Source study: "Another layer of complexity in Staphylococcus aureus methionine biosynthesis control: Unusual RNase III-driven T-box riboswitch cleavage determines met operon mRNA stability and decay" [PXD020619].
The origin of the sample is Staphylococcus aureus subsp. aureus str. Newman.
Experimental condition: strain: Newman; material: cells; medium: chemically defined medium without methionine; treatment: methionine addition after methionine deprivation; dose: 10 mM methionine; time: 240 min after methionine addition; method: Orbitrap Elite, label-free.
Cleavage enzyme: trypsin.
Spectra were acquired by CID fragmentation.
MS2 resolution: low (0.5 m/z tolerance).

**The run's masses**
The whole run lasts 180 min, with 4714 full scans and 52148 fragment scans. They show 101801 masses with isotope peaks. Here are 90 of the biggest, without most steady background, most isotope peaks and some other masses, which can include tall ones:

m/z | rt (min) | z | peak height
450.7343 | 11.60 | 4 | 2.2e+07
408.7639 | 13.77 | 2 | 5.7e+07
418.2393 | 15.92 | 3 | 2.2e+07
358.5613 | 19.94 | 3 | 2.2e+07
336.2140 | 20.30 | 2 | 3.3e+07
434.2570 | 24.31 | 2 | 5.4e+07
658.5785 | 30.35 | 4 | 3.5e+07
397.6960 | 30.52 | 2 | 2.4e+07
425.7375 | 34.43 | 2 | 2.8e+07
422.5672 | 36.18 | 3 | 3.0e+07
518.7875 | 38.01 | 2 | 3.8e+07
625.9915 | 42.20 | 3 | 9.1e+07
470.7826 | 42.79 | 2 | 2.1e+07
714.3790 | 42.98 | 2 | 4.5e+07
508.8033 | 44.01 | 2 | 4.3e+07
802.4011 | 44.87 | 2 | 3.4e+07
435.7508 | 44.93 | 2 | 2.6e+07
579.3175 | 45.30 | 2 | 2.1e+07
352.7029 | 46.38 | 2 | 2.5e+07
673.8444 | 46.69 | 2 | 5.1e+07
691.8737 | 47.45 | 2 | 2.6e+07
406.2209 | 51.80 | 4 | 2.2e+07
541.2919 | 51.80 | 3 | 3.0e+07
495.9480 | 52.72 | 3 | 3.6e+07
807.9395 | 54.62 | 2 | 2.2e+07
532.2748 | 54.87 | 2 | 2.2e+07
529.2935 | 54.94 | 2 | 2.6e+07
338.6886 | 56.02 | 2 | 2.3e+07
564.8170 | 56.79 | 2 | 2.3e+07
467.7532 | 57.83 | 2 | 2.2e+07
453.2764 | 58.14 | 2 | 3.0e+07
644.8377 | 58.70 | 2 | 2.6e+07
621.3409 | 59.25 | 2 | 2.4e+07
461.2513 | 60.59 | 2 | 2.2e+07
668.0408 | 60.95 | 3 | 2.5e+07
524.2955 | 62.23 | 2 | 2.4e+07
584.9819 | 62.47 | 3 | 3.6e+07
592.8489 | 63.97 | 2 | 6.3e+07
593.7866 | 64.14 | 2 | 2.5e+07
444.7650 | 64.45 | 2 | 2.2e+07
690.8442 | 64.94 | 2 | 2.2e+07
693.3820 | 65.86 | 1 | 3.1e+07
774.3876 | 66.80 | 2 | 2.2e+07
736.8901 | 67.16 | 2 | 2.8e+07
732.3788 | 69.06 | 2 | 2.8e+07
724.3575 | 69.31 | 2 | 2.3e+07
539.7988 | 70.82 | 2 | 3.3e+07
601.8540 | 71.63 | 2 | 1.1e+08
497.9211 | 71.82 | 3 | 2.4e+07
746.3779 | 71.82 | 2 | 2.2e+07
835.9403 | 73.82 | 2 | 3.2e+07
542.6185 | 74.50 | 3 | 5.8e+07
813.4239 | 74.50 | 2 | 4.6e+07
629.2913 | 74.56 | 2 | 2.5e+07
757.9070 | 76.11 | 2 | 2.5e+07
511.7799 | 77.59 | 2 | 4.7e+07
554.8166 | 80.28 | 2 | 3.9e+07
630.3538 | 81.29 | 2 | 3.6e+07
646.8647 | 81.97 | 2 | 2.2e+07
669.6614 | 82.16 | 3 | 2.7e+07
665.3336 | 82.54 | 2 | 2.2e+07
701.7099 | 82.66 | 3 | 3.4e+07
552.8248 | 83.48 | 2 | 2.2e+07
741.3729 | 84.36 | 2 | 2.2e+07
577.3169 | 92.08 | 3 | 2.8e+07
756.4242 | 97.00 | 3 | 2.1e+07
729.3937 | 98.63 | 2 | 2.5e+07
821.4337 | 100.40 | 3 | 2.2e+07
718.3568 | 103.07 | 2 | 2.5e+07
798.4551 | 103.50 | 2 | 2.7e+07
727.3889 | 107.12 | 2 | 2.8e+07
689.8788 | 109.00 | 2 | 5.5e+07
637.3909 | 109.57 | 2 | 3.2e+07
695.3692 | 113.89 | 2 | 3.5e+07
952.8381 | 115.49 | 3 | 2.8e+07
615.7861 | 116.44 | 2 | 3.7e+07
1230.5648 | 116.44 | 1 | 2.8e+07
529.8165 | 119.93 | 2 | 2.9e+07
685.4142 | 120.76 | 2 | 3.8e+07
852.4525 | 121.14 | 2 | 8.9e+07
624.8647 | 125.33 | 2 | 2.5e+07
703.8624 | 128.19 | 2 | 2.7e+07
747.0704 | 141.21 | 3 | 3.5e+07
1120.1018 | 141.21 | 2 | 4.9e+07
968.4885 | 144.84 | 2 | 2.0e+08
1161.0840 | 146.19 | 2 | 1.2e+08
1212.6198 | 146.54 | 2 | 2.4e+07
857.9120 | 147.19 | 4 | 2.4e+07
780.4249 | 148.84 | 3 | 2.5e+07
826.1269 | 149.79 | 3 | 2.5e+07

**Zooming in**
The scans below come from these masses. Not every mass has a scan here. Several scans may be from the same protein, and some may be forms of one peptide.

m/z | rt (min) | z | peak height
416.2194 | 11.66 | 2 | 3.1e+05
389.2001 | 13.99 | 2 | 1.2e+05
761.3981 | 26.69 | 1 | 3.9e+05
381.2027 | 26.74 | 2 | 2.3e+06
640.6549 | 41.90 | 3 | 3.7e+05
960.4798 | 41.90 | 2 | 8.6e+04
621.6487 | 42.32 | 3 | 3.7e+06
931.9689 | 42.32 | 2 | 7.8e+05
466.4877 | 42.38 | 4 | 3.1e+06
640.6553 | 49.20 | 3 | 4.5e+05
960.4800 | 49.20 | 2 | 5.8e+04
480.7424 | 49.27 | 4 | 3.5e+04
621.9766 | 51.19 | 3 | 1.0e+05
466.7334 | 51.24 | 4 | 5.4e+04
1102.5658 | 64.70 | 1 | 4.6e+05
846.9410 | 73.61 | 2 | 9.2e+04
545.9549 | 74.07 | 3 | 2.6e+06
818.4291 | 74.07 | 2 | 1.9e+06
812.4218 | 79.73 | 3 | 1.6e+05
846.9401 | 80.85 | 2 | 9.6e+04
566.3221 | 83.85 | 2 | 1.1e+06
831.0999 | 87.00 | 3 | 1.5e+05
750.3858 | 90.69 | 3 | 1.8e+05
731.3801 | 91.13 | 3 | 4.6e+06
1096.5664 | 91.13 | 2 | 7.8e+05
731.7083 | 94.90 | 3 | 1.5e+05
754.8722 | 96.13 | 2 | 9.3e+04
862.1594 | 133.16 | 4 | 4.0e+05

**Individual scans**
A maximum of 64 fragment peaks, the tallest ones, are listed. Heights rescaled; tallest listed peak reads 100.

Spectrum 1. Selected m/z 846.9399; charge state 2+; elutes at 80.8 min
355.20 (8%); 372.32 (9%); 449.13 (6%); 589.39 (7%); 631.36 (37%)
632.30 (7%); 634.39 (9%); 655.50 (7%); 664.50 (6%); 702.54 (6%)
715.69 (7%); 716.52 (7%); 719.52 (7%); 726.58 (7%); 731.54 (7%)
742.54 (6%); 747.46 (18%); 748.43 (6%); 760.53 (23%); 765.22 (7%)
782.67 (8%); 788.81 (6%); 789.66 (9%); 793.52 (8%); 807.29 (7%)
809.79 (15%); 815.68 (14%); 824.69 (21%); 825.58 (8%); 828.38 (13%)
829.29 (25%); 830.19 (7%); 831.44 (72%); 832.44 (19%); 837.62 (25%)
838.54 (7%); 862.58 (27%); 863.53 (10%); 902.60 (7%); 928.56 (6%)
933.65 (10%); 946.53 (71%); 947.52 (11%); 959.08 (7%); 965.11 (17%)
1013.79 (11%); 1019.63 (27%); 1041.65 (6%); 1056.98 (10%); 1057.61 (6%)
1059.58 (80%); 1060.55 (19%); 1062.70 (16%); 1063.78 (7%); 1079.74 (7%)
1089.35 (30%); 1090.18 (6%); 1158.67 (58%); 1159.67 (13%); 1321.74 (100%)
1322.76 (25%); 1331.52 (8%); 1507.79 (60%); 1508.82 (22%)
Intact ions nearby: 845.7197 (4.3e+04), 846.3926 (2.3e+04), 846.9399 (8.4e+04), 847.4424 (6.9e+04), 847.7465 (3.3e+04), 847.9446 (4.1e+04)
Call: [+57.0215]-KWYVIDAEGQTLGR (prob. 0.50) or K[+57.0215]WYVIDAEGQTLGR (prob. 0.25)
The site of the modification is ambiguous.
Protein: Large ribosomal subunit protein uL13 (rplM, A6QJ60), if the peptide is right
Ion assignments (top candidate):
ion	m/z
b2-NH3	355.20
b2	372.32
y6	631.36
y6 13C	632.30
b4	634.39
a5	719.52
b12++	731.54
y7-H2O	742.54
b5	747.46
b5 13C	748.43
y7	760.53
y8	831.44
y8 13C	832.44
b6	862.58
b6 13C	863.53
y9-H2O	928.56
b7	933.65
y9	946.53
y9 13C	947.52
y10-H2O	1041.65
y10	1059.58
y10 13C	1060.55
b8	1062.70
b8 13C	1063.78
y11	1158.67
y11 13C	1159.67
y12	1321.74
y12 13C	1322.76
y13	1507.79
y13 13C	1508.82

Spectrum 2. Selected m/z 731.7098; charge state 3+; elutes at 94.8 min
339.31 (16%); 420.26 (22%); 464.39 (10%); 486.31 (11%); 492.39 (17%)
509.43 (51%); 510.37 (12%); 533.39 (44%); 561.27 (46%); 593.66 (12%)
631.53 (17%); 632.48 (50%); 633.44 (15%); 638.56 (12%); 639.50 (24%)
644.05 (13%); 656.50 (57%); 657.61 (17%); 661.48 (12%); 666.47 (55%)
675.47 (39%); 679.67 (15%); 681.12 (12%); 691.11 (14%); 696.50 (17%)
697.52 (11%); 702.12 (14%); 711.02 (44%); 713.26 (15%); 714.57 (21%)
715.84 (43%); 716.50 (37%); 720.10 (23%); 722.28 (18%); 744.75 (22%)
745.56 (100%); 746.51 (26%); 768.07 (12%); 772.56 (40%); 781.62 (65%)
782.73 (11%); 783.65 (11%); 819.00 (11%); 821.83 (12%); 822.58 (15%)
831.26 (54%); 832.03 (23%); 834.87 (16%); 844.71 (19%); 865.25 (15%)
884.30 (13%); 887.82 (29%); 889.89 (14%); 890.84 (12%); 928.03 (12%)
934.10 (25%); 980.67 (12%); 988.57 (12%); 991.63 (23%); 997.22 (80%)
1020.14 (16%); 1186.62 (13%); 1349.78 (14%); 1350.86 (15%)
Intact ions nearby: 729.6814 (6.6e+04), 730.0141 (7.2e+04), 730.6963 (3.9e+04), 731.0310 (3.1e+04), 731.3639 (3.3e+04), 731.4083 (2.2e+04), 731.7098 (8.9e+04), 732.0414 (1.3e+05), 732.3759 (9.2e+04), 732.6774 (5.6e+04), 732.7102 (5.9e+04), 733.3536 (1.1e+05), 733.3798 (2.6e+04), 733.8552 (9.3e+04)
Call: VTYTPHVDTGDYVIVIN[+0.9840]ASK (prob. 0.85)
Protein: Large ribosomal subunit protein uL13 (rplM, A6QJ60)
Ion assignments:
ion	m/z
y4	420.26
y5	533.39
y6	632.48
y6 13C	633.44
b12-H2O++	666.47
b12++	675.47
y7	745.56
y7 13C	746.51
b14-H2O++	772.56
b14++	781.62
b15++	831.26
y8	844.71
y16++	865.25
b16++	887.82
b18++	980.67
y18++	997.22
b11	1186.62
b12	1349.78

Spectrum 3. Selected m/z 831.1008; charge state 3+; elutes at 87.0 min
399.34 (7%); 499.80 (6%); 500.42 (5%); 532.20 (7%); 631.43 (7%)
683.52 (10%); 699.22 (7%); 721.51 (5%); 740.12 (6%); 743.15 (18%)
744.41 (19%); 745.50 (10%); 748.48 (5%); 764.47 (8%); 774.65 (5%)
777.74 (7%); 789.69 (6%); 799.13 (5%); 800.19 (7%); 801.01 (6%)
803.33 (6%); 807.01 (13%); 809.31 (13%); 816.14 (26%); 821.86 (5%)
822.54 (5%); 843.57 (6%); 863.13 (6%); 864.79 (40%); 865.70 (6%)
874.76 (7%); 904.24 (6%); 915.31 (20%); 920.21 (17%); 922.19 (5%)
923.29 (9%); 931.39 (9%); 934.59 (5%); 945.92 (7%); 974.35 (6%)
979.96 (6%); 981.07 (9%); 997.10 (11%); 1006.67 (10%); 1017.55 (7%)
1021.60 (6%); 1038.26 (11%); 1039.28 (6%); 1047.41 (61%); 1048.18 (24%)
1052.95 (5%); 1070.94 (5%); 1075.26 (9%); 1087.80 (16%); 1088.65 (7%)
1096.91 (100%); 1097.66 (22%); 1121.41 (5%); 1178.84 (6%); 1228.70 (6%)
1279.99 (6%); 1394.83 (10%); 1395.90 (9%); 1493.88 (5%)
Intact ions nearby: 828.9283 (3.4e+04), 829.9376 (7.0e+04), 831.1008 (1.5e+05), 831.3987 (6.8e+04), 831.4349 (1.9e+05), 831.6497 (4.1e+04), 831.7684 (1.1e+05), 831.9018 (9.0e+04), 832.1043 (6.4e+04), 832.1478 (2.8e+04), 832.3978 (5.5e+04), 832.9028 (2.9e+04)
Call: [+57.0215]-NKVTYTPHVDTGDYVIVINASK (prob. 0.55) or NK[+57.0215]VTYTPHVDTGDYVIVINASK (prob. 0.15)
The site of the modification is ambiguous.
Protein: Large ribosomal subunit protein uL13 (rplM, A6QJ60), if the peptide is right
Ion assignments (top candidate):
ion	m/z
b3	399.34
b8++	499.80
b4	500.42
y6	631.43
y7	744.41
y7 13C	745.50
b6	764.47
y15-H2O++	807.01
y15++ or b14-H2O++	816.14
y8	843.57
y16++	864.79
y17++	915.31
b16++	931.39
y9	1006.67
y19-H2O++	1038.26
y19++	1047.41
y20-H2O++	1087.80
y20++	1096.91
y11	1178.84
y13	1394.83
y13 13C	1395.90
y14	1493.88

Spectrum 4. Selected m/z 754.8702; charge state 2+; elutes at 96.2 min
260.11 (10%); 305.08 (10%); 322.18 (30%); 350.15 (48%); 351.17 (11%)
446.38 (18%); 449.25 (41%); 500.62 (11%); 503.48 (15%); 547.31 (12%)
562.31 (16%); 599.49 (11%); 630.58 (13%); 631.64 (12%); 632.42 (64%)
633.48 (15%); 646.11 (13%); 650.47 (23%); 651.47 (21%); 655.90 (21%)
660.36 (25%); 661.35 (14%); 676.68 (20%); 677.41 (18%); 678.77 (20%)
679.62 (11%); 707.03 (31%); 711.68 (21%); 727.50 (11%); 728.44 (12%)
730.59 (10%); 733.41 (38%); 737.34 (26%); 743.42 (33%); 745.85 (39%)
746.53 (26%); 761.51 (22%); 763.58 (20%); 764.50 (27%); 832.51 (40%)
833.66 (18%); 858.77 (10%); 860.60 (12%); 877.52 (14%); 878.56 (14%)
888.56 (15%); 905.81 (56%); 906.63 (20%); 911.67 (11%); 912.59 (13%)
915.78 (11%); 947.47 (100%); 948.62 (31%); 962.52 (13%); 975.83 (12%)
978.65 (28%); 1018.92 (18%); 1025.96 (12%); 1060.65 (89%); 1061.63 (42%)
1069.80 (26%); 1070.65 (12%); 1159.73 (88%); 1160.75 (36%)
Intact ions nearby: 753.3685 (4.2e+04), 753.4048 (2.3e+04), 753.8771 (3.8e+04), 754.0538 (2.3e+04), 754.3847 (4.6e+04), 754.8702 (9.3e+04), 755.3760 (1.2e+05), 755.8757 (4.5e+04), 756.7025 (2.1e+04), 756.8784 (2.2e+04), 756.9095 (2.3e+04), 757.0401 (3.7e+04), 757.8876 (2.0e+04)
Call: WYVIDAEGQ[+0.9840]TLGR (prob. 0.95)
Protein: Large ribosomal subunit protein uL13 (rplM, A6QJ60)
Ion assignments:
ion	m/z
a2	322.18
b2	350.15
b2 13C	351.17
y4	446.38
b3	449.25
b4	562.31
y6	632.42
y6 13C	633.48
b5	677.41
precursor-H2O++	745.85
y7	761.51
y8	832.51
y8 13C	833.66
b7	877.52
y9	947.47
y9 13C	948.62
y10	1060.65
y10 13C	1061.63
y11	1159.73
y11 13C	1160.75

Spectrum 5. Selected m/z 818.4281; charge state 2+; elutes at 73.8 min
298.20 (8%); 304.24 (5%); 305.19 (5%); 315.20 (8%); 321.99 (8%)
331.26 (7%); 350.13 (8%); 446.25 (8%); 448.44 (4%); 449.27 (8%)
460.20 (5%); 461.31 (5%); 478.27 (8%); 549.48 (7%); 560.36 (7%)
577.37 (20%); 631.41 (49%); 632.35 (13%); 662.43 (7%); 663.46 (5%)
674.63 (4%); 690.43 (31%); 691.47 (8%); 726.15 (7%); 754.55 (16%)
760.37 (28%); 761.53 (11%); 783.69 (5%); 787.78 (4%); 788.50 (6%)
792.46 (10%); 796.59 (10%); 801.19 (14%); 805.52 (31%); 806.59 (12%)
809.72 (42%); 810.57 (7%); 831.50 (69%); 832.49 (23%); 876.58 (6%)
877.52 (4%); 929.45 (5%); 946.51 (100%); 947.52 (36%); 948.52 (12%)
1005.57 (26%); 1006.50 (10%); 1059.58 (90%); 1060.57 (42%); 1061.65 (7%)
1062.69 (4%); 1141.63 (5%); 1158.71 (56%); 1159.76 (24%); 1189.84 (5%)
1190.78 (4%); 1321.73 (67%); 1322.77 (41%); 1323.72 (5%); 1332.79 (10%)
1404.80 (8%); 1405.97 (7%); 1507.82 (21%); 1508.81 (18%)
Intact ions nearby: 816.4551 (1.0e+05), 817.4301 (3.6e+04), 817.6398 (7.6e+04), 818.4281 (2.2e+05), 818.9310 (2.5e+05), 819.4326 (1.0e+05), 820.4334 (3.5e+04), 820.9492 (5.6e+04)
Call: KWYVIDAEGQTLGR (prob. 0.99)
Protein: Large ribosomal subunit protein uL13 (rplM, A6QJ60)
Ion assignments:
ion	m/z
b2-NH3	298.20
b2	315.20
y4	446.25
b3-H2O	460.20
b3	478.27
a4	549.48
b4-NH3	560.36
b4	577.37
y6	631.41
y6 13C	632.35
a5	662.43
b5	690.43
b5 13C	691.47
y13++	754.55
y7	760.37
y7 13C	761.53
b6-NH3	788.50
b6	805.52
b6 13C	806.59
precursor-H2O++	809.72
y8	831.50
y8 13C	832.49
b7	876.58
b7 13C	877.52
y9-NH3	929.45
y9	946.51
y9 13C	947.52
b8	1005.57
b8 13C	1006.50
y10	1059.58
y10 13C	1060.57
y11-NH3	1141.63
y11	1158.71
y11 13C	1159.76
y12	1321.73
y12 13C	1322.77
b12	1404.80
b12 13C	1405.97
y13	1507.82
y13 13C	1508.81

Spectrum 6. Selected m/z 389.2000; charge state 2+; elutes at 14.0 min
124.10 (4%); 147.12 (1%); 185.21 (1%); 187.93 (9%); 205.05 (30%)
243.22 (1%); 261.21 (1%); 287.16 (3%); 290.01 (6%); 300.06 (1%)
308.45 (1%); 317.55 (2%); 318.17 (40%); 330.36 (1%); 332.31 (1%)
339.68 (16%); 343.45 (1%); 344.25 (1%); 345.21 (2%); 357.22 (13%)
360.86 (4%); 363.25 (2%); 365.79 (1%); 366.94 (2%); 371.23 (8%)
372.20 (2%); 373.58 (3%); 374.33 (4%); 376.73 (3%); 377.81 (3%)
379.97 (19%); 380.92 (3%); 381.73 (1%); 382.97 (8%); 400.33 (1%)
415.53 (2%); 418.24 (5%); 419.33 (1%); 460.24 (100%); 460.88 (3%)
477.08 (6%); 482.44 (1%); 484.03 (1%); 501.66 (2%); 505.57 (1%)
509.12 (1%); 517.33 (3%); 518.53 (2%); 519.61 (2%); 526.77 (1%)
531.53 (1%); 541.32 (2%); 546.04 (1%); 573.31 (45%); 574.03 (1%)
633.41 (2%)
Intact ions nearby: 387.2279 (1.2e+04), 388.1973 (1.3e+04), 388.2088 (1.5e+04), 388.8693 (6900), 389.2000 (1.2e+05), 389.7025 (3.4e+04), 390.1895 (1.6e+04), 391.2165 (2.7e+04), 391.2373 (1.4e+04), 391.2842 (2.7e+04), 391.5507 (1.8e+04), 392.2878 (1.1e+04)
Call: GM[+15.9949]LPSTR (prob. 0.95)
Protein: Large ribosomal subunit protein uL13 (rplM, A6QJ60)
Ion assignments:
ion	m/z
b2-NH3	187.93
b2	205.05
y5++	287.16
a3	290.01
b3	318.17
y6++	360.86
precursor-H2O++	379.97
y4	460.24
y5	573.31

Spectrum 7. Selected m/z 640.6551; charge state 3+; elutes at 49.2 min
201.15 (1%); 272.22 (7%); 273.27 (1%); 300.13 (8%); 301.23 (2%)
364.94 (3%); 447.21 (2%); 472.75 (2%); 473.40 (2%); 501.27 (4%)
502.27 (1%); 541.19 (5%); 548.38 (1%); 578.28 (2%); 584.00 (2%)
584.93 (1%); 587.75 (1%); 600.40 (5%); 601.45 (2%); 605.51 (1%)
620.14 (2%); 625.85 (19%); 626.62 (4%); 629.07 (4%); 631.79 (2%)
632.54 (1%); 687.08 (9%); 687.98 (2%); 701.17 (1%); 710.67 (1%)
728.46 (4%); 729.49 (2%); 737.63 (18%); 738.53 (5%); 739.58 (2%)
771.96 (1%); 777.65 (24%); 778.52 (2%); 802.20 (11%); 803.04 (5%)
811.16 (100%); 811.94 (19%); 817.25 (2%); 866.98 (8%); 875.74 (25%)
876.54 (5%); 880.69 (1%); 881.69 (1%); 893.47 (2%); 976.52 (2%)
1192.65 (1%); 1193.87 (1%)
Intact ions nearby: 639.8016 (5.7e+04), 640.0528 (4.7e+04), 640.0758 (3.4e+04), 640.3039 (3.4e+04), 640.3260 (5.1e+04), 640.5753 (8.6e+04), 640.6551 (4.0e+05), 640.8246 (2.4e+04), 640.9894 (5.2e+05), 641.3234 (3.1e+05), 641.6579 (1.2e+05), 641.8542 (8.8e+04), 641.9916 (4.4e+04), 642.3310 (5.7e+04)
Call: [+57.0215]-IEFTGNKETDKVYYR (prob. 0.85)
Protein: Large ribosomal subunit protein uL13 (rplM, A6QJ60)
Ion assignments:
ion	m/z
a2	272.22
b2	300.13
y5++	364.94
b3	447.21
y3	501.27
y3 13C	502.27
y13+++	541.19
y4	600.40
y11++	687.08
y5	728.46
y5 13C	729.49
y12++	737.63
y13-H2O++	802.20
y13++	811.16
y14++	875.74
b8	976.52

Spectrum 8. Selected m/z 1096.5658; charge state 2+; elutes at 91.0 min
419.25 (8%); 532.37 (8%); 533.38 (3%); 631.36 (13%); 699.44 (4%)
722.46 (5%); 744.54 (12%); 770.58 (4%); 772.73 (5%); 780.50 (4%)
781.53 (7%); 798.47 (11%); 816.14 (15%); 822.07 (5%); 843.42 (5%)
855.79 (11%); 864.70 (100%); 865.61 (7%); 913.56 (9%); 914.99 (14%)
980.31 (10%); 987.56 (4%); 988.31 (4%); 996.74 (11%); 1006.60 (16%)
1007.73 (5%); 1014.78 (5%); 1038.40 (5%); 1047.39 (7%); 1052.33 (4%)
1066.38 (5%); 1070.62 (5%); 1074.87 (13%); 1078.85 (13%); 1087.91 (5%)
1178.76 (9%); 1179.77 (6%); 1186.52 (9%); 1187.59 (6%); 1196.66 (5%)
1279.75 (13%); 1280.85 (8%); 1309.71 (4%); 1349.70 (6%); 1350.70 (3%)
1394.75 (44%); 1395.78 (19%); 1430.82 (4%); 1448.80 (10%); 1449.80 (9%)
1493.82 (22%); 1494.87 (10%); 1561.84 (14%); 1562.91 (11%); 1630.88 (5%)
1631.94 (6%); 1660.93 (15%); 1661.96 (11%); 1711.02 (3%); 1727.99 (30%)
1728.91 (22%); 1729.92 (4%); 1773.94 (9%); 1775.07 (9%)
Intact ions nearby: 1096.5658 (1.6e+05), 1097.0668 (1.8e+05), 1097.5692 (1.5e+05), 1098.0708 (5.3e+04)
Relative to scan 2, the neutral mass is about 0.99 Da lighter. Recurring here: scan 2's b11, b12, b18++ and y18++.
Call: VTYTPHVDTGDYVIVINASK (prob. 0.99)
Protein: Large ribosomal subunit protein uL13 (rplM, A6QJ60)
Ion assignments:
ion	m/z
y4	419.25
y5	532.37
y5 13C	533.38
y6	631.36
b6	699.44
y7	744.54
a7	770.58
b7-H2O	780.50
b7	798.47
y15++	816.14
y16++	864.70
b8	913.56
y17++	914.99
b18++	980.31
y18-H2O++	987.56
y18++	996.74
y9	1006.60
y9 13C	1007.73
y11	1178.76
y11 13C	1179.77
b11	1186.52
b11 13C	1187.59
y12	1279.75
y12 13C	1280.85
b12	1349.70
b12 13C	1350.70
y13	1394.75
y13 13C	1395.78
b13-H2O	1430.82
b13	1448.80
b13 13C	1449.80
y14	1493.82
y14 13C	1494.87
b14	1561.84
b14 13C	1562.91
y15	1630.88
y15 13C	1631.94
b15	1660.93
b15 13C	1661.96
y16-NH3	1711.02
y16	1727.99
y16 13C	1728.91
b16	1773.94
b16 13C	1775.07

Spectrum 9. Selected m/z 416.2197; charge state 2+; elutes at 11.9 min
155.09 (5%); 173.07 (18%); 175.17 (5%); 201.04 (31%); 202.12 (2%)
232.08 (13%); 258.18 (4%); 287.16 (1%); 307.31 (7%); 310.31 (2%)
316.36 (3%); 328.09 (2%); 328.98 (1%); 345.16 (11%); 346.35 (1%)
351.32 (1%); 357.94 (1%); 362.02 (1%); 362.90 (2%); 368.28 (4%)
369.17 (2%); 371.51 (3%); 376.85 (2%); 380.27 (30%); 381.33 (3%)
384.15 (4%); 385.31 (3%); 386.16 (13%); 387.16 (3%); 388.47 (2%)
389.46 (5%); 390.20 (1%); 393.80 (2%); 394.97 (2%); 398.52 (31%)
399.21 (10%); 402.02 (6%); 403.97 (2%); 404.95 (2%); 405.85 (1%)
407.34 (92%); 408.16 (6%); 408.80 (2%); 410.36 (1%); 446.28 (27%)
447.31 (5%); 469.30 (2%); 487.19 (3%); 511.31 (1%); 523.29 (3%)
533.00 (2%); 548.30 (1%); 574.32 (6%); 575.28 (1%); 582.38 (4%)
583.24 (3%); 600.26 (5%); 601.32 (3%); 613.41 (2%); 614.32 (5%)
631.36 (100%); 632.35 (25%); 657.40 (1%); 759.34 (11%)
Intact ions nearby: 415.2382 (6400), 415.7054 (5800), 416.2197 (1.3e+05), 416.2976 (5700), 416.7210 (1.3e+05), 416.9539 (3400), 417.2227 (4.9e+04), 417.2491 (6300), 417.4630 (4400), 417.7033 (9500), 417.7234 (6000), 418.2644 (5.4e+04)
Relative to scan 5, the neutral mass is about 804.42 Da lighter. The peaks in common include scan 5's y4 and y6. Moved by the same mass: scan 5's b8 to 201.04 (b2 here), b12 to 600.26 (b6 here).
Call: AEGQTLGR (prob. 0.99)
Protein: Large ribosomal subunit protein uL13 (rplM, A6QJ60)
Ion assignments:
ion	m/z
a2	173.07
y1	175.17
b2	201.04
y2	232.08
b3	258.18
y6++	316.36
y3	345.16
b4	386.16
b4 13C	387.16
precursor-H2O++	407.34
y4	446.28
y4 13C	447.31
b5	487.19
y5	574.32
y5 13C	575.28
b6-H2O	582.38
b6	600.26
y6-H2O	613.41
y6-NH3	614.32
y6	631.36
y6 13C	632.35

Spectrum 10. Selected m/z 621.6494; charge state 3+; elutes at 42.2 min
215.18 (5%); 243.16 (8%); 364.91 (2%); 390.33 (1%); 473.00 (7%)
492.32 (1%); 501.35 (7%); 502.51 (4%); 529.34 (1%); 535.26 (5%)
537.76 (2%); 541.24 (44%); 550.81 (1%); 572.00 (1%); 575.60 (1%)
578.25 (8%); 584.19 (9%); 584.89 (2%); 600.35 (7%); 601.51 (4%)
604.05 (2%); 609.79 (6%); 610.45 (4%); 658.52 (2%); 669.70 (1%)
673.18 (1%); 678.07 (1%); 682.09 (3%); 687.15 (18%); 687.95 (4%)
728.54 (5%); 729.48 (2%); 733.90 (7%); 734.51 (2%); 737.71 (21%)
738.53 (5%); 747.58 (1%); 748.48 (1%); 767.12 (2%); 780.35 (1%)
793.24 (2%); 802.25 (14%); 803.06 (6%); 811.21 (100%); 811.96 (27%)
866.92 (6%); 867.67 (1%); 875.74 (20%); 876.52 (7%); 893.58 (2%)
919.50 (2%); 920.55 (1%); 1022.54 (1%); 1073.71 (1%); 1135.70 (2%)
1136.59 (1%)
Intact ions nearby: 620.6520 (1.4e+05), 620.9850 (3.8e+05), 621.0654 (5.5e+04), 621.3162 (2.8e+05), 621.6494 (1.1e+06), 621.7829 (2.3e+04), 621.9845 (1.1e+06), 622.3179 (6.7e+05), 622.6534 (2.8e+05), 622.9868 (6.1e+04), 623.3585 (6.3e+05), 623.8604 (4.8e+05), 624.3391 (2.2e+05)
Against scan 7, the neutral mass is about 57.02 Da lighter. Recurring here: scan 7's y3, y4, y5++, y11++, y12++, y13++, y13+++ and y14++. Shifted by that mass: that scan's b2 to 243.16, b8 to 919.50.
Call: IEFTGNKETDKVYYR (prob. 0.99)
Protein: Large ribosomal subunit protein uL13 (rplM, A6QJ60)
Ion assignments:
ion	m/z
a2	215.18
b2	243.16
y5++	364.91
y7++	473.00
y3	501.35
y13+++	541.24
y14-H2O+++	578.25
y14+++	584.19
y4	600.35
y10++	658.52
b12++	682.09
y11++	687.15
y12++	737.71
y13-H2O++	802.25
y13++	811.21
y14++	875.74
b8	919.50
b8 13C	920.55
b10	1135.70
b10 13C	1136.59

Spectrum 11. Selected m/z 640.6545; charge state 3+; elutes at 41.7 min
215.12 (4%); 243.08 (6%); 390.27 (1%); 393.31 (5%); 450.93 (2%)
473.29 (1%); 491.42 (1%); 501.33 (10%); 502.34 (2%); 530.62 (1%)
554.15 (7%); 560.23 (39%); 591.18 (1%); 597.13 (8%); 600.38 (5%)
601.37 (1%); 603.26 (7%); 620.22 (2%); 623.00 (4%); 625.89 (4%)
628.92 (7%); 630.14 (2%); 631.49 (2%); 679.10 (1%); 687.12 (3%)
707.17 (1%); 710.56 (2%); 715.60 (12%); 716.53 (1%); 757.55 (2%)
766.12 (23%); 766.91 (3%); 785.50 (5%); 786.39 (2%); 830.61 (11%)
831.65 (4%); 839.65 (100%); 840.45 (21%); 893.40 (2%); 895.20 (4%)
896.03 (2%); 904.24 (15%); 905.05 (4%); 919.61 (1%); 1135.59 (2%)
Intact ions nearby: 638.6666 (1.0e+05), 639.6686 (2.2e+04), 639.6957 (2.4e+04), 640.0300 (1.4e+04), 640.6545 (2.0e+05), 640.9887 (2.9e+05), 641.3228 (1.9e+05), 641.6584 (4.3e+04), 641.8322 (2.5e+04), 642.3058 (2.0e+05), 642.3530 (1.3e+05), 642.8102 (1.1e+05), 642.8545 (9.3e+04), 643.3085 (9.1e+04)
Relative to scan 10, this peptide measures about 57.02 Da heavier. Recurring here: that scan's b2, b10, y3 and y4. Shifted by that mass, divided by the ion's charge: scan 10's b12++ to 710.56, y5++ to 393.31, y10++ to 687.12, y11++ to 715.60, y12++ to 766.12.
Call: IEFTGNKETDK[+57.0215]VYYR (prob. 0.75)
Protein: Large ribosomal subunit protein uL13 (rplM, A6QJ60), if the peptide is right
Ion assignments:
ion	m/z
a2	215.12
b2	243.08
y5++	393.31
y3	501.33
y3 13C	502.34
y13+++	560.23
y14-H2O+++	597.13
y4	600.38
y4 13C	601.37
y14+++	603.26
y10++	687.12
b12++	710.56
y11++	715.60
y12++	766.12
y5	785.50
y5 13C	786.39
y13-H2O++	830.61
y13++	839.65
y14-H2O++	895.20
y14++	904.24
b10	1135.59

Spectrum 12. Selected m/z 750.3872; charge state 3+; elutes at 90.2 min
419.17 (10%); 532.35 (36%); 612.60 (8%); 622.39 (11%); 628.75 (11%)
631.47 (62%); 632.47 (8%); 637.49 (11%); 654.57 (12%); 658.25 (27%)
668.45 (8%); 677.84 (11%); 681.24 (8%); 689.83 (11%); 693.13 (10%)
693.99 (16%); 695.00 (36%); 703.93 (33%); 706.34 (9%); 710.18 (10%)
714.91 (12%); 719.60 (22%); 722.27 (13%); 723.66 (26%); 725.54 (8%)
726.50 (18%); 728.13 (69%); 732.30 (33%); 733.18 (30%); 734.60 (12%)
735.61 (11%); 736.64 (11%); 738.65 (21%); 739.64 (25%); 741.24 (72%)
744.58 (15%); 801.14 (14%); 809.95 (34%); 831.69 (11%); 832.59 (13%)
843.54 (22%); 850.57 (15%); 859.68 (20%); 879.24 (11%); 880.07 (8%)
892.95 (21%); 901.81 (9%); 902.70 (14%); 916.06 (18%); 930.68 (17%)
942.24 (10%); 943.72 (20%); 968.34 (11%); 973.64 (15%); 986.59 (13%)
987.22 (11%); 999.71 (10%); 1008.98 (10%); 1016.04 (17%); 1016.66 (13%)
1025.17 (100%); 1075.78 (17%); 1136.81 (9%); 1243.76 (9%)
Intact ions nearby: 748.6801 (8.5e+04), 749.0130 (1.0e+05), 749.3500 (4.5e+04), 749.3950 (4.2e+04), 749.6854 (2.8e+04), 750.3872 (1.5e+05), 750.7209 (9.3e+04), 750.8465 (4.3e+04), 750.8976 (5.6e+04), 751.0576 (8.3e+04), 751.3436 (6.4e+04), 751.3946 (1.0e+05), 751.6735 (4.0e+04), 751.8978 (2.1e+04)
Call: VTYTPH[+57.0215]VDTGDYVIVINASK (prob. 0.35) or VTYTPHVDTGD[+57.0215]YVIVINASK (prob. 0.20) or VTYTPHVD[+57.0215]TGDYVIVINASK (prob. 0.10)
The site of the modification is ambiguous.
Protein: Large ribosomal subunit protein uL13 (rplM, A6QJ60), if the peptide is right
Ion assignments (top candidate):
ion	m/z
y4	419.17
y5	532.35
b11++	622.39
y6	631.47
y6 13C	632.47
b12-H2O++	695.00
b12++	703.93
y7-H2O	726.50
b14++	809.95
y8	843.54
b15++	859.68
y16++	892.95
b16++	916.06
y17++	943.72
b18-H2O++	999.71
y18++	1025.17
y19++	1075.78
b11	1243.76

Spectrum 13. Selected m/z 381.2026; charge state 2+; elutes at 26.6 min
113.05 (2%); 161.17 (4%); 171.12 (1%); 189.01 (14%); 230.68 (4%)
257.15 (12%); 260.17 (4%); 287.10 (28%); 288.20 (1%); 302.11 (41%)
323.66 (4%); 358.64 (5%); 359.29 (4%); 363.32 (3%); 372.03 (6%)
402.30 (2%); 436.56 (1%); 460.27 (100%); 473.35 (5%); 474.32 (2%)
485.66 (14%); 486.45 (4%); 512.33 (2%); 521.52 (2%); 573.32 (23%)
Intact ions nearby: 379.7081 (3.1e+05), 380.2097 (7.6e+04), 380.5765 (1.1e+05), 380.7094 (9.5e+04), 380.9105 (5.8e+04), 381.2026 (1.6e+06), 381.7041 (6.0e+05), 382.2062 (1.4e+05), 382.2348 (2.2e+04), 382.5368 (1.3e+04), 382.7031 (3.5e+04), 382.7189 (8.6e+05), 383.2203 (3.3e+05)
Against scan 6, the neutral mass is about 15.99 Da lighter. The peaks in common include scan 6's y4, y5 and y5++. Moved by the same mass: that scan's b2 to 189.01, b3 to 302.11.
Call: GMLPSTR (prob. 0.98)
Protein: Large ribosomal subunit protein uL13 (rplM, A6QJ60)
Ion assignments:
ion	m/z
a2	161.17
b2	189.01
y4++	230.68
y5++	287.10
b3	302.11
y3	363.32
y4	460.27
y5	573.32

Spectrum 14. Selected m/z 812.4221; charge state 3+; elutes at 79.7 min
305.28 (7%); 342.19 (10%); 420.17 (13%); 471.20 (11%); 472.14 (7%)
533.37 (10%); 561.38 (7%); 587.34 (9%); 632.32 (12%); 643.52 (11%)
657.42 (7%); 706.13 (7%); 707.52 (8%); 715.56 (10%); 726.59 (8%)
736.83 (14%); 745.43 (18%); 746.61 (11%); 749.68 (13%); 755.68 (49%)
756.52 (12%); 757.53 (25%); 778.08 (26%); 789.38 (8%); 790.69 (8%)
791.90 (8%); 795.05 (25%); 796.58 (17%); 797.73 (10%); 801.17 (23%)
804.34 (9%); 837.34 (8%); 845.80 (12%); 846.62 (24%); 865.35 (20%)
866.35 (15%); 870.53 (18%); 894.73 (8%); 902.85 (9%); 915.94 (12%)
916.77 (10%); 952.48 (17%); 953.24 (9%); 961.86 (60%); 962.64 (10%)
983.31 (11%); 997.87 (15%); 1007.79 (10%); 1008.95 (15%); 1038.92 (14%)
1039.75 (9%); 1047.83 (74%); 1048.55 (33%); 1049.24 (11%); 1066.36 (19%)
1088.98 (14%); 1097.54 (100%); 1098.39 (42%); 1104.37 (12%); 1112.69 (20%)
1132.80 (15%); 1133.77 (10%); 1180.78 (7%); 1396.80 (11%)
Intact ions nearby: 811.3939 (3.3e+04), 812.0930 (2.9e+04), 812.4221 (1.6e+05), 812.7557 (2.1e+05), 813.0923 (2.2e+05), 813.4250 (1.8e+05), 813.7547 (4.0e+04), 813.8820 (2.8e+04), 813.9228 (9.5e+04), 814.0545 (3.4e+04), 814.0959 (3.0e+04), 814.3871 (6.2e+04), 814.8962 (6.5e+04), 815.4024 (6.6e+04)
Relative to scan 2, the neutral mass is about 242.14 Da heavier. The peaks in common include that scan's y4, y5, y6, y7 and y16++. Moved by the same mass, divided by the ion's charge: that scan's b12++ to 796.58 (b14++ here), b14++ to 902.85 (b16++ here), b15++ to 952.48 (b17++ here), b16++ to 1008.95 (b18++ here).
Call: NKVTYTPHVDTGDYVIVIN[+0.9840]ASK (prob. 0.95)
Protein: Large ribosomal subunit protein uL13 (rplM, A6QJ60)
Ion assignments:
ion	m/z
y3	305.28
b3	342.19
y4	420.17
b8++ or b13-H2O+++	471.20
y5	533.37
y6	632.32
b12++	657.42
b13-H2O++	706.13
b6	707.52
y7	745.43
y7 13C	746.61
b14++	796.58
b7	804.34
b15++	845.80
y16++	865.35
b16++	902.85
y17++	915.94
b17++	952.48
b18++	1008.95
y19++	1047.83
b19++	1066.36
y20++	1097.54

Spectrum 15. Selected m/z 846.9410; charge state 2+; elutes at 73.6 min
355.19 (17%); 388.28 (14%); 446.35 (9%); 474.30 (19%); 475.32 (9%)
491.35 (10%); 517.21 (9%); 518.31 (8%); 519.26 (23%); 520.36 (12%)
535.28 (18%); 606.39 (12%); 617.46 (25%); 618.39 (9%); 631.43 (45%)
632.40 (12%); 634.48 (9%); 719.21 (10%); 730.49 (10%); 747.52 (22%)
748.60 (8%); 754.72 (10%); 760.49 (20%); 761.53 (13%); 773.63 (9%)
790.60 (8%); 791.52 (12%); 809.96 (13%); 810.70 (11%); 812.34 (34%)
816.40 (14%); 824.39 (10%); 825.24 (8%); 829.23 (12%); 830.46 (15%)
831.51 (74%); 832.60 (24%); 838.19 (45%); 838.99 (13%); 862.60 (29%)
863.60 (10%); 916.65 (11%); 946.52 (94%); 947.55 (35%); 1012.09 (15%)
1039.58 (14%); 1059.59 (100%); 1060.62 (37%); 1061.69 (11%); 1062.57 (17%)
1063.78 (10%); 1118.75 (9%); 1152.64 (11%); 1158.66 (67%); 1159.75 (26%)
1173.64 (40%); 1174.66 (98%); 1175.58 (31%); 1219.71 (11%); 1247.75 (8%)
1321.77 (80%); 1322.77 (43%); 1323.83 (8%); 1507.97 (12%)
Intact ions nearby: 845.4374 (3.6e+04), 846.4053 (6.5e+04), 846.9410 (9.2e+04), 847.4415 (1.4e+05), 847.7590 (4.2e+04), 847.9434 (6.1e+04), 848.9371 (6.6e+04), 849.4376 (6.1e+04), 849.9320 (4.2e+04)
Against scan 5, the neutral mass is about 57.03 Da heavier. Recurring here: that scan's y6, y7, y8, y9, y10, y11, y12 and y13++. Shifted by that mass: that scan's b3 to 535.28, b4 to 634.48, b5 to 747.52, b6 to 862.60, b8 to 1062.57.
Call: [+57.0215]-KWYVIDAEGQTLGR (prob. 0.50) or K[+57.0215]WYVIDAEGQTLGR (prob. 0.35)
The site of the modification is ambiguous.
Protein: Large ribosomal subunit protein uL13 (rplM, A6QJ60)
Ion assignments (top candidate):
ion	m/z
b2-NH3	355.19
y4	446.35
b3	535.28
a4	606.39
b4-NH3	617.46
b4-NH3 13C	618.39
y6	631.43
y6 13C	632.40
b4	634.48
b5-NH3	730.49
b5	747.52
b5 13C	748.60
y13++	754.72
y7	760.49
y7 13C	761.53
y8	831.51
y8 13C	832.60
precursor-H2O++	838.19
b6	862.60
b6 13C	863.60
y9	946.52
y9 13C	947.55
y10	1059.59
y10 13C	1060.62
b8	1062.57
y11	1158.66
y11 13C	1159.75
a10	1219.71
b10	1247.75
y12	1321.77
y12 13C	1322.77

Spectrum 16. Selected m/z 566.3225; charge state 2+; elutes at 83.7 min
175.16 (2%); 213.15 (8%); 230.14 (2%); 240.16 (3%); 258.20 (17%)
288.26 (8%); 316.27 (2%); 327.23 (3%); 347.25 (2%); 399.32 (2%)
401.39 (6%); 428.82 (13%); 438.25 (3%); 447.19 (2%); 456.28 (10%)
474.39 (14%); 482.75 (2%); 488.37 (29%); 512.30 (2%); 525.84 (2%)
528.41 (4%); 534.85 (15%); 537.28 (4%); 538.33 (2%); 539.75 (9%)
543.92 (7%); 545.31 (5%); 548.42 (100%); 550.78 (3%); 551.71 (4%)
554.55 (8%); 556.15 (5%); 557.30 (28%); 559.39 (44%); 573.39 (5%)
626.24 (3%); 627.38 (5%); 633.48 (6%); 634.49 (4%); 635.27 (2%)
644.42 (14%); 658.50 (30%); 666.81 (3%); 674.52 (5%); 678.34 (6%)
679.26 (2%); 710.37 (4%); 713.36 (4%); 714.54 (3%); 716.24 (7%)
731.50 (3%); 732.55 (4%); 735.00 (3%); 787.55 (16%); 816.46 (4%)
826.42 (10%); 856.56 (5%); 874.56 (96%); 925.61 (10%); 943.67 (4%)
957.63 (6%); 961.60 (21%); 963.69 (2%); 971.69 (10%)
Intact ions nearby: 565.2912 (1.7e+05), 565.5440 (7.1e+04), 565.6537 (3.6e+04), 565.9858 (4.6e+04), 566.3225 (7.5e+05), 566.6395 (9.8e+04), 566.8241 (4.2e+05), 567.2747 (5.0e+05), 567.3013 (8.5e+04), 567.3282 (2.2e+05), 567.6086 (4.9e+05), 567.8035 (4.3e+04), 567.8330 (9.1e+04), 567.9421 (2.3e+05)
Call: [+57.0215]-LSSEVASILR (prob. 0.75)
Protein: Large ribosomal subunit protein uL13 (rplM, A6QJ60), if the peptide is right
Ion assignments:
ion	m/z
y1	175.16
a2	230.14
b2-H2O	240.16
b2	258.20
y2	288.26
b3-H2O	327.23
y3	401.39
y8-H2O++	428.82
b4-H2O	456.28
b4	474.39
y4	488.37
a5	545.31
precursor-H2O++	557.30
y5	559.39
b5	573.39
b6	644.42
y6	658.50
b7-H2O	713.36
b7	731.50
y7	787.55
a8	816.46
b8-H2O	826.42
y8-H2O	856.56
y8	874.56
y9-H2O	943.67
b9	957.63
y9	961.60

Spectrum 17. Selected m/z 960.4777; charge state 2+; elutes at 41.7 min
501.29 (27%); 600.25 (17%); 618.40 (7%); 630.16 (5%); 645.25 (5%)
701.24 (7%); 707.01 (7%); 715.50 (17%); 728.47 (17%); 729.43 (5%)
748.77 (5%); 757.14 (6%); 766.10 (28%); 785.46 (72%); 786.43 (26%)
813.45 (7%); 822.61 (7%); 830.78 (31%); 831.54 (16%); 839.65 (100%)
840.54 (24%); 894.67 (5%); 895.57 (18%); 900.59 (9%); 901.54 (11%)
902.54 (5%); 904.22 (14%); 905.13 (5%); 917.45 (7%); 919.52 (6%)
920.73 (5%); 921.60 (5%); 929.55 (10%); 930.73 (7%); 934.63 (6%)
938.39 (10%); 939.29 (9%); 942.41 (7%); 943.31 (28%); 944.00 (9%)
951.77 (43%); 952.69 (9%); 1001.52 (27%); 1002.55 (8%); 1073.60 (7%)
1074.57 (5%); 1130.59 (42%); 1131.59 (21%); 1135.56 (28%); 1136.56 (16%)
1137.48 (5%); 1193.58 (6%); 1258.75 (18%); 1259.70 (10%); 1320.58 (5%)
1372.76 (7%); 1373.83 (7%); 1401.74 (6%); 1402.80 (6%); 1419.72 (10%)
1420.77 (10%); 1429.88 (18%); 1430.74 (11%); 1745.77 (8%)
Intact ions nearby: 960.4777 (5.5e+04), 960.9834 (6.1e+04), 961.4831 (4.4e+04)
Against scan 10, this peptide measures about 57.01 Da heavier. Shared peaks include that scan's b8, b10, y3 and y4. Shifted by that mass, divided by the ion's charge: that scan's y11++ to 715.50, y12++ to 766.10, y13++ to 839.65, y14++ to 904.22.
Call: IEFTGNKETDK[+57.0215]VYYR (prob. 0.75)
Protein: Large ribosomal subunit protein uL13 (rplM, A6QJ60), if the peptide is right
Ion assignments:
ion	m/z
y3	501.29
y4	600.25
b6-NH3	645.25
y11++	715.50
y12++	766.10
y5	785.46
y5 13C	786.43
y13++	839.65
y6	900.59
b8-H2O	901.54
y14++	904.22
b8	919.52
precursor-H2O++	951.77
y7	1001.52
y8	1130.59
y8 13C	1131.59
b10	1135.56
b10 13C	1136.56
y9	1258.75
y9 13C	1259.70
b11	1320.58
y10	1372.76
y10 13C	1373.83
b12-H2O	1401.74
b12	1419.72
b12 13C	1420.77
y11	1429.88
y11 13C	1430.74
b14	1745.77

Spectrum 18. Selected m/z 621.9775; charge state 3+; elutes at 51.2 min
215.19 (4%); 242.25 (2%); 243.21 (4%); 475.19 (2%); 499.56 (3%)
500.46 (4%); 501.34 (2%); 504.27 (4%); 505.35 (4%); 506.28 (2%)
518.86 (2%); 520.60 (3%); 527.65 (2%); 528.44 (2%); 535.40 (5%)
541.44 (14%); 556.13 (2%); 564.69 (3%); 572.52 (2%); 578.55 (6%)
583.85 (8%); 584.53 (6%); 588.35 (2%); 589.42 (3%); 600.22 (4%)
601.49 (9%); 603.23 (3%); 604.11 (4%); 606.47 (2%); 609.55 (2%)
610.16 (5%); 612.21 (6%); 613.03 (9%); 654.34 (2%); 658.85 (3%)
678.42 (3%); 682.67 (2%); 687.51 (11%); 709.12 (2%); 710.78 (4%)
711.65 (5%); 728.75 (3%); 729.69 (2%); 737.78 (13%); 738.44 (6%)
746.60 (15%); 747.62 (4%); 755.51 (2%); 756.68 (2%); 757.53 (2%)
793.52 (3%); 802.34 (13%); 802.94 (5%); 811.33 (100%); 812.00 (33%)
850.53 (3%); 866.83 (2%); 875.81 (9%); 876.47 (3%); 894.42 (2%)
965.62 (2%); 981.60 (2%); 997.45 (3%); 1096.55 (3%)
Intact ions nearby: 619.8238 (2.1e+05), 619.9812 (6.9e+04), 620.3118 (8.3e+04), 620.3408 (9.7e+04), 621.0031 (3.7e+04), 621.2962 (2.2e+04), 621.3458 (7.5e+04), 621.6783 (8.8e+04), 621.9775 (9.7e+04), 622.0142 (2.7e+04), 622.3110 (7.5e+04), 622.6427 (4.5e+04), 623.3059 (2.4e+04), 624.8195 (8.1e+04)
Relative to scan 10, the neutral mass is about 0.98 Da heavier. Recurring here: that scan's b2, y4, y10++, y11++, y12++, y13++, y13+++ and y14++.
Call: IEFTGN[+0.9840]KETDKVYYR (prob. 0.95)
Protein: Large ribosomal subunit protein uL13 (rplM, A6QJ60)
Ion assignments:
ion	m/z
a2	215.19
b2	243.21
y13+++	541.44
y4	600.22
y9++	601.49
y10++	658.85
y11++	687.51
y12++	737.78
y13-H2O++	802.34
y13++	811.33
y14++	875.81

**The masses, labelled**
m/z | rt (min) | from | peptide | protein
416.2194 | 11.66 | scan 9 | AEGQTLGR | rplM
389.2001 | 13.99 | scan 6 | GM[+15.9949]LPSTR | rplM
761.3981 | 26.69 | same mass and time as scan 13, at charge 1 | GMLPSTR | rplM
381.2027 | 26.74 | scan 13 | GMLPSTR | rplM
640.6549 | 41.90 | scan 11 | IEFTGNKETDK[+57.0215]VYYR (uncertain) | rplM, if the peptide is right
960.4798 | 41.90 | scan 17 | IEFTGNKETDK[+57.0215]VYYR (uncertain) | rplM, if the peptide is right
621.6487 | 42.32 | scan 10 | IEFTGNKETDKVYYR | rplM
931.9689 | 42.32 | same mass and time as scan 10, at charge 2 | IEFTGNKETDKVYYR | rplM
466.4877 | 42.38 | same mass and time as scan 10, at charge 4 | IEFTGNKETDKVYYR | rplM
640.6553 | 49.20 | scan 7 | [+57.0215]-IEFTGNKETDKVYYR | rplM
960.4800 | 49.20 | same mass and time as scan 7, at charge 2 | [+57.0215]-IEFTGNKETDKVYYR | rplM
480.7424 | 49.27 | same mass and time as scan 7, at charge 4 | [+57.0215]-IEFTGNKETDKVYYR | rplM
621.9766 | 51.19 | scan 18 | IEFTGN[+0.9840]KETDKVYYR | rplM
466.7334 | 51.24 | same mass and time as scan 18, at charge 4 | IEFTGN[+0.9840]KETDKVYYR | rplM
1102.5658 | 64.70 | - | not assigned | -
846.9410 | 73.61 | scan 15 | [+57.0215]-KWYVIDAEGQTLGR (site uncertain) | rplM
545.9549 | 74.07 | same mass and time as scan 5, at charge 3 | KWYVIDAEGQTLGR | rplM
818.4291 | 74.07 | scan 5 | KWYVIDAEGQTLGR | rplM
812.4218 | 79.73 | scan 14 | NKVTYTPHVDTGDYVIVIN[+0.9840]ASK | rplM
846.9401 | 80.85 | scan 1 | [+57.0215]-KWYVIDAEGQTLGR (uncertain) | rplM, if the peptide is right
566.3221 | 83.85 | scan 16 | [+57.0215]-LSSEVASILR (uncertain) | rplM, if the peptide is right
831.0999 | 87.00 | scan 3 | [+57.0215]-NKVTYTPHVDTGDYVIVINASK (uncertain) | rplM, if the peptide is right
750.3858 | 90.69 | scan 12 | VTYTPH[+57.0215]VDTGDYVIVINASK (only a guess) | rplM, if the peptide is right
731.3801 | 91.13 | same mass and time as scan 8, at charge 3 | VTYTPHVDTGDYVIVINASK | rplM
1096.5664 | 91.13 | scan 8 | VTYTPHVDTGDYVIVINASK | rplM
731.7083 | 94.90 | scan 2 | VTYTPHVDTGDYVIVIN[+0.9840]ASK | rplM
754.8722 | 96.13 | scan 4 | WYVIDAEGQ[+0.9840]TLGR | rplM
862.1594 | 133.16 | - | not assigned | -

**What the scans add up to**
- Scans 2, 4, 5, 6, 7, 8, 9, 10, 13, 14, 15 and 18: 7 peptides of Large ribosomal subunit protein uL13 (rplM, A6QJ60). These scans cover residues 15-28, 41-77 and 108-114 of its 145 residues. Scans 1, 3, 11, 12, 16 and 17 may belong here too.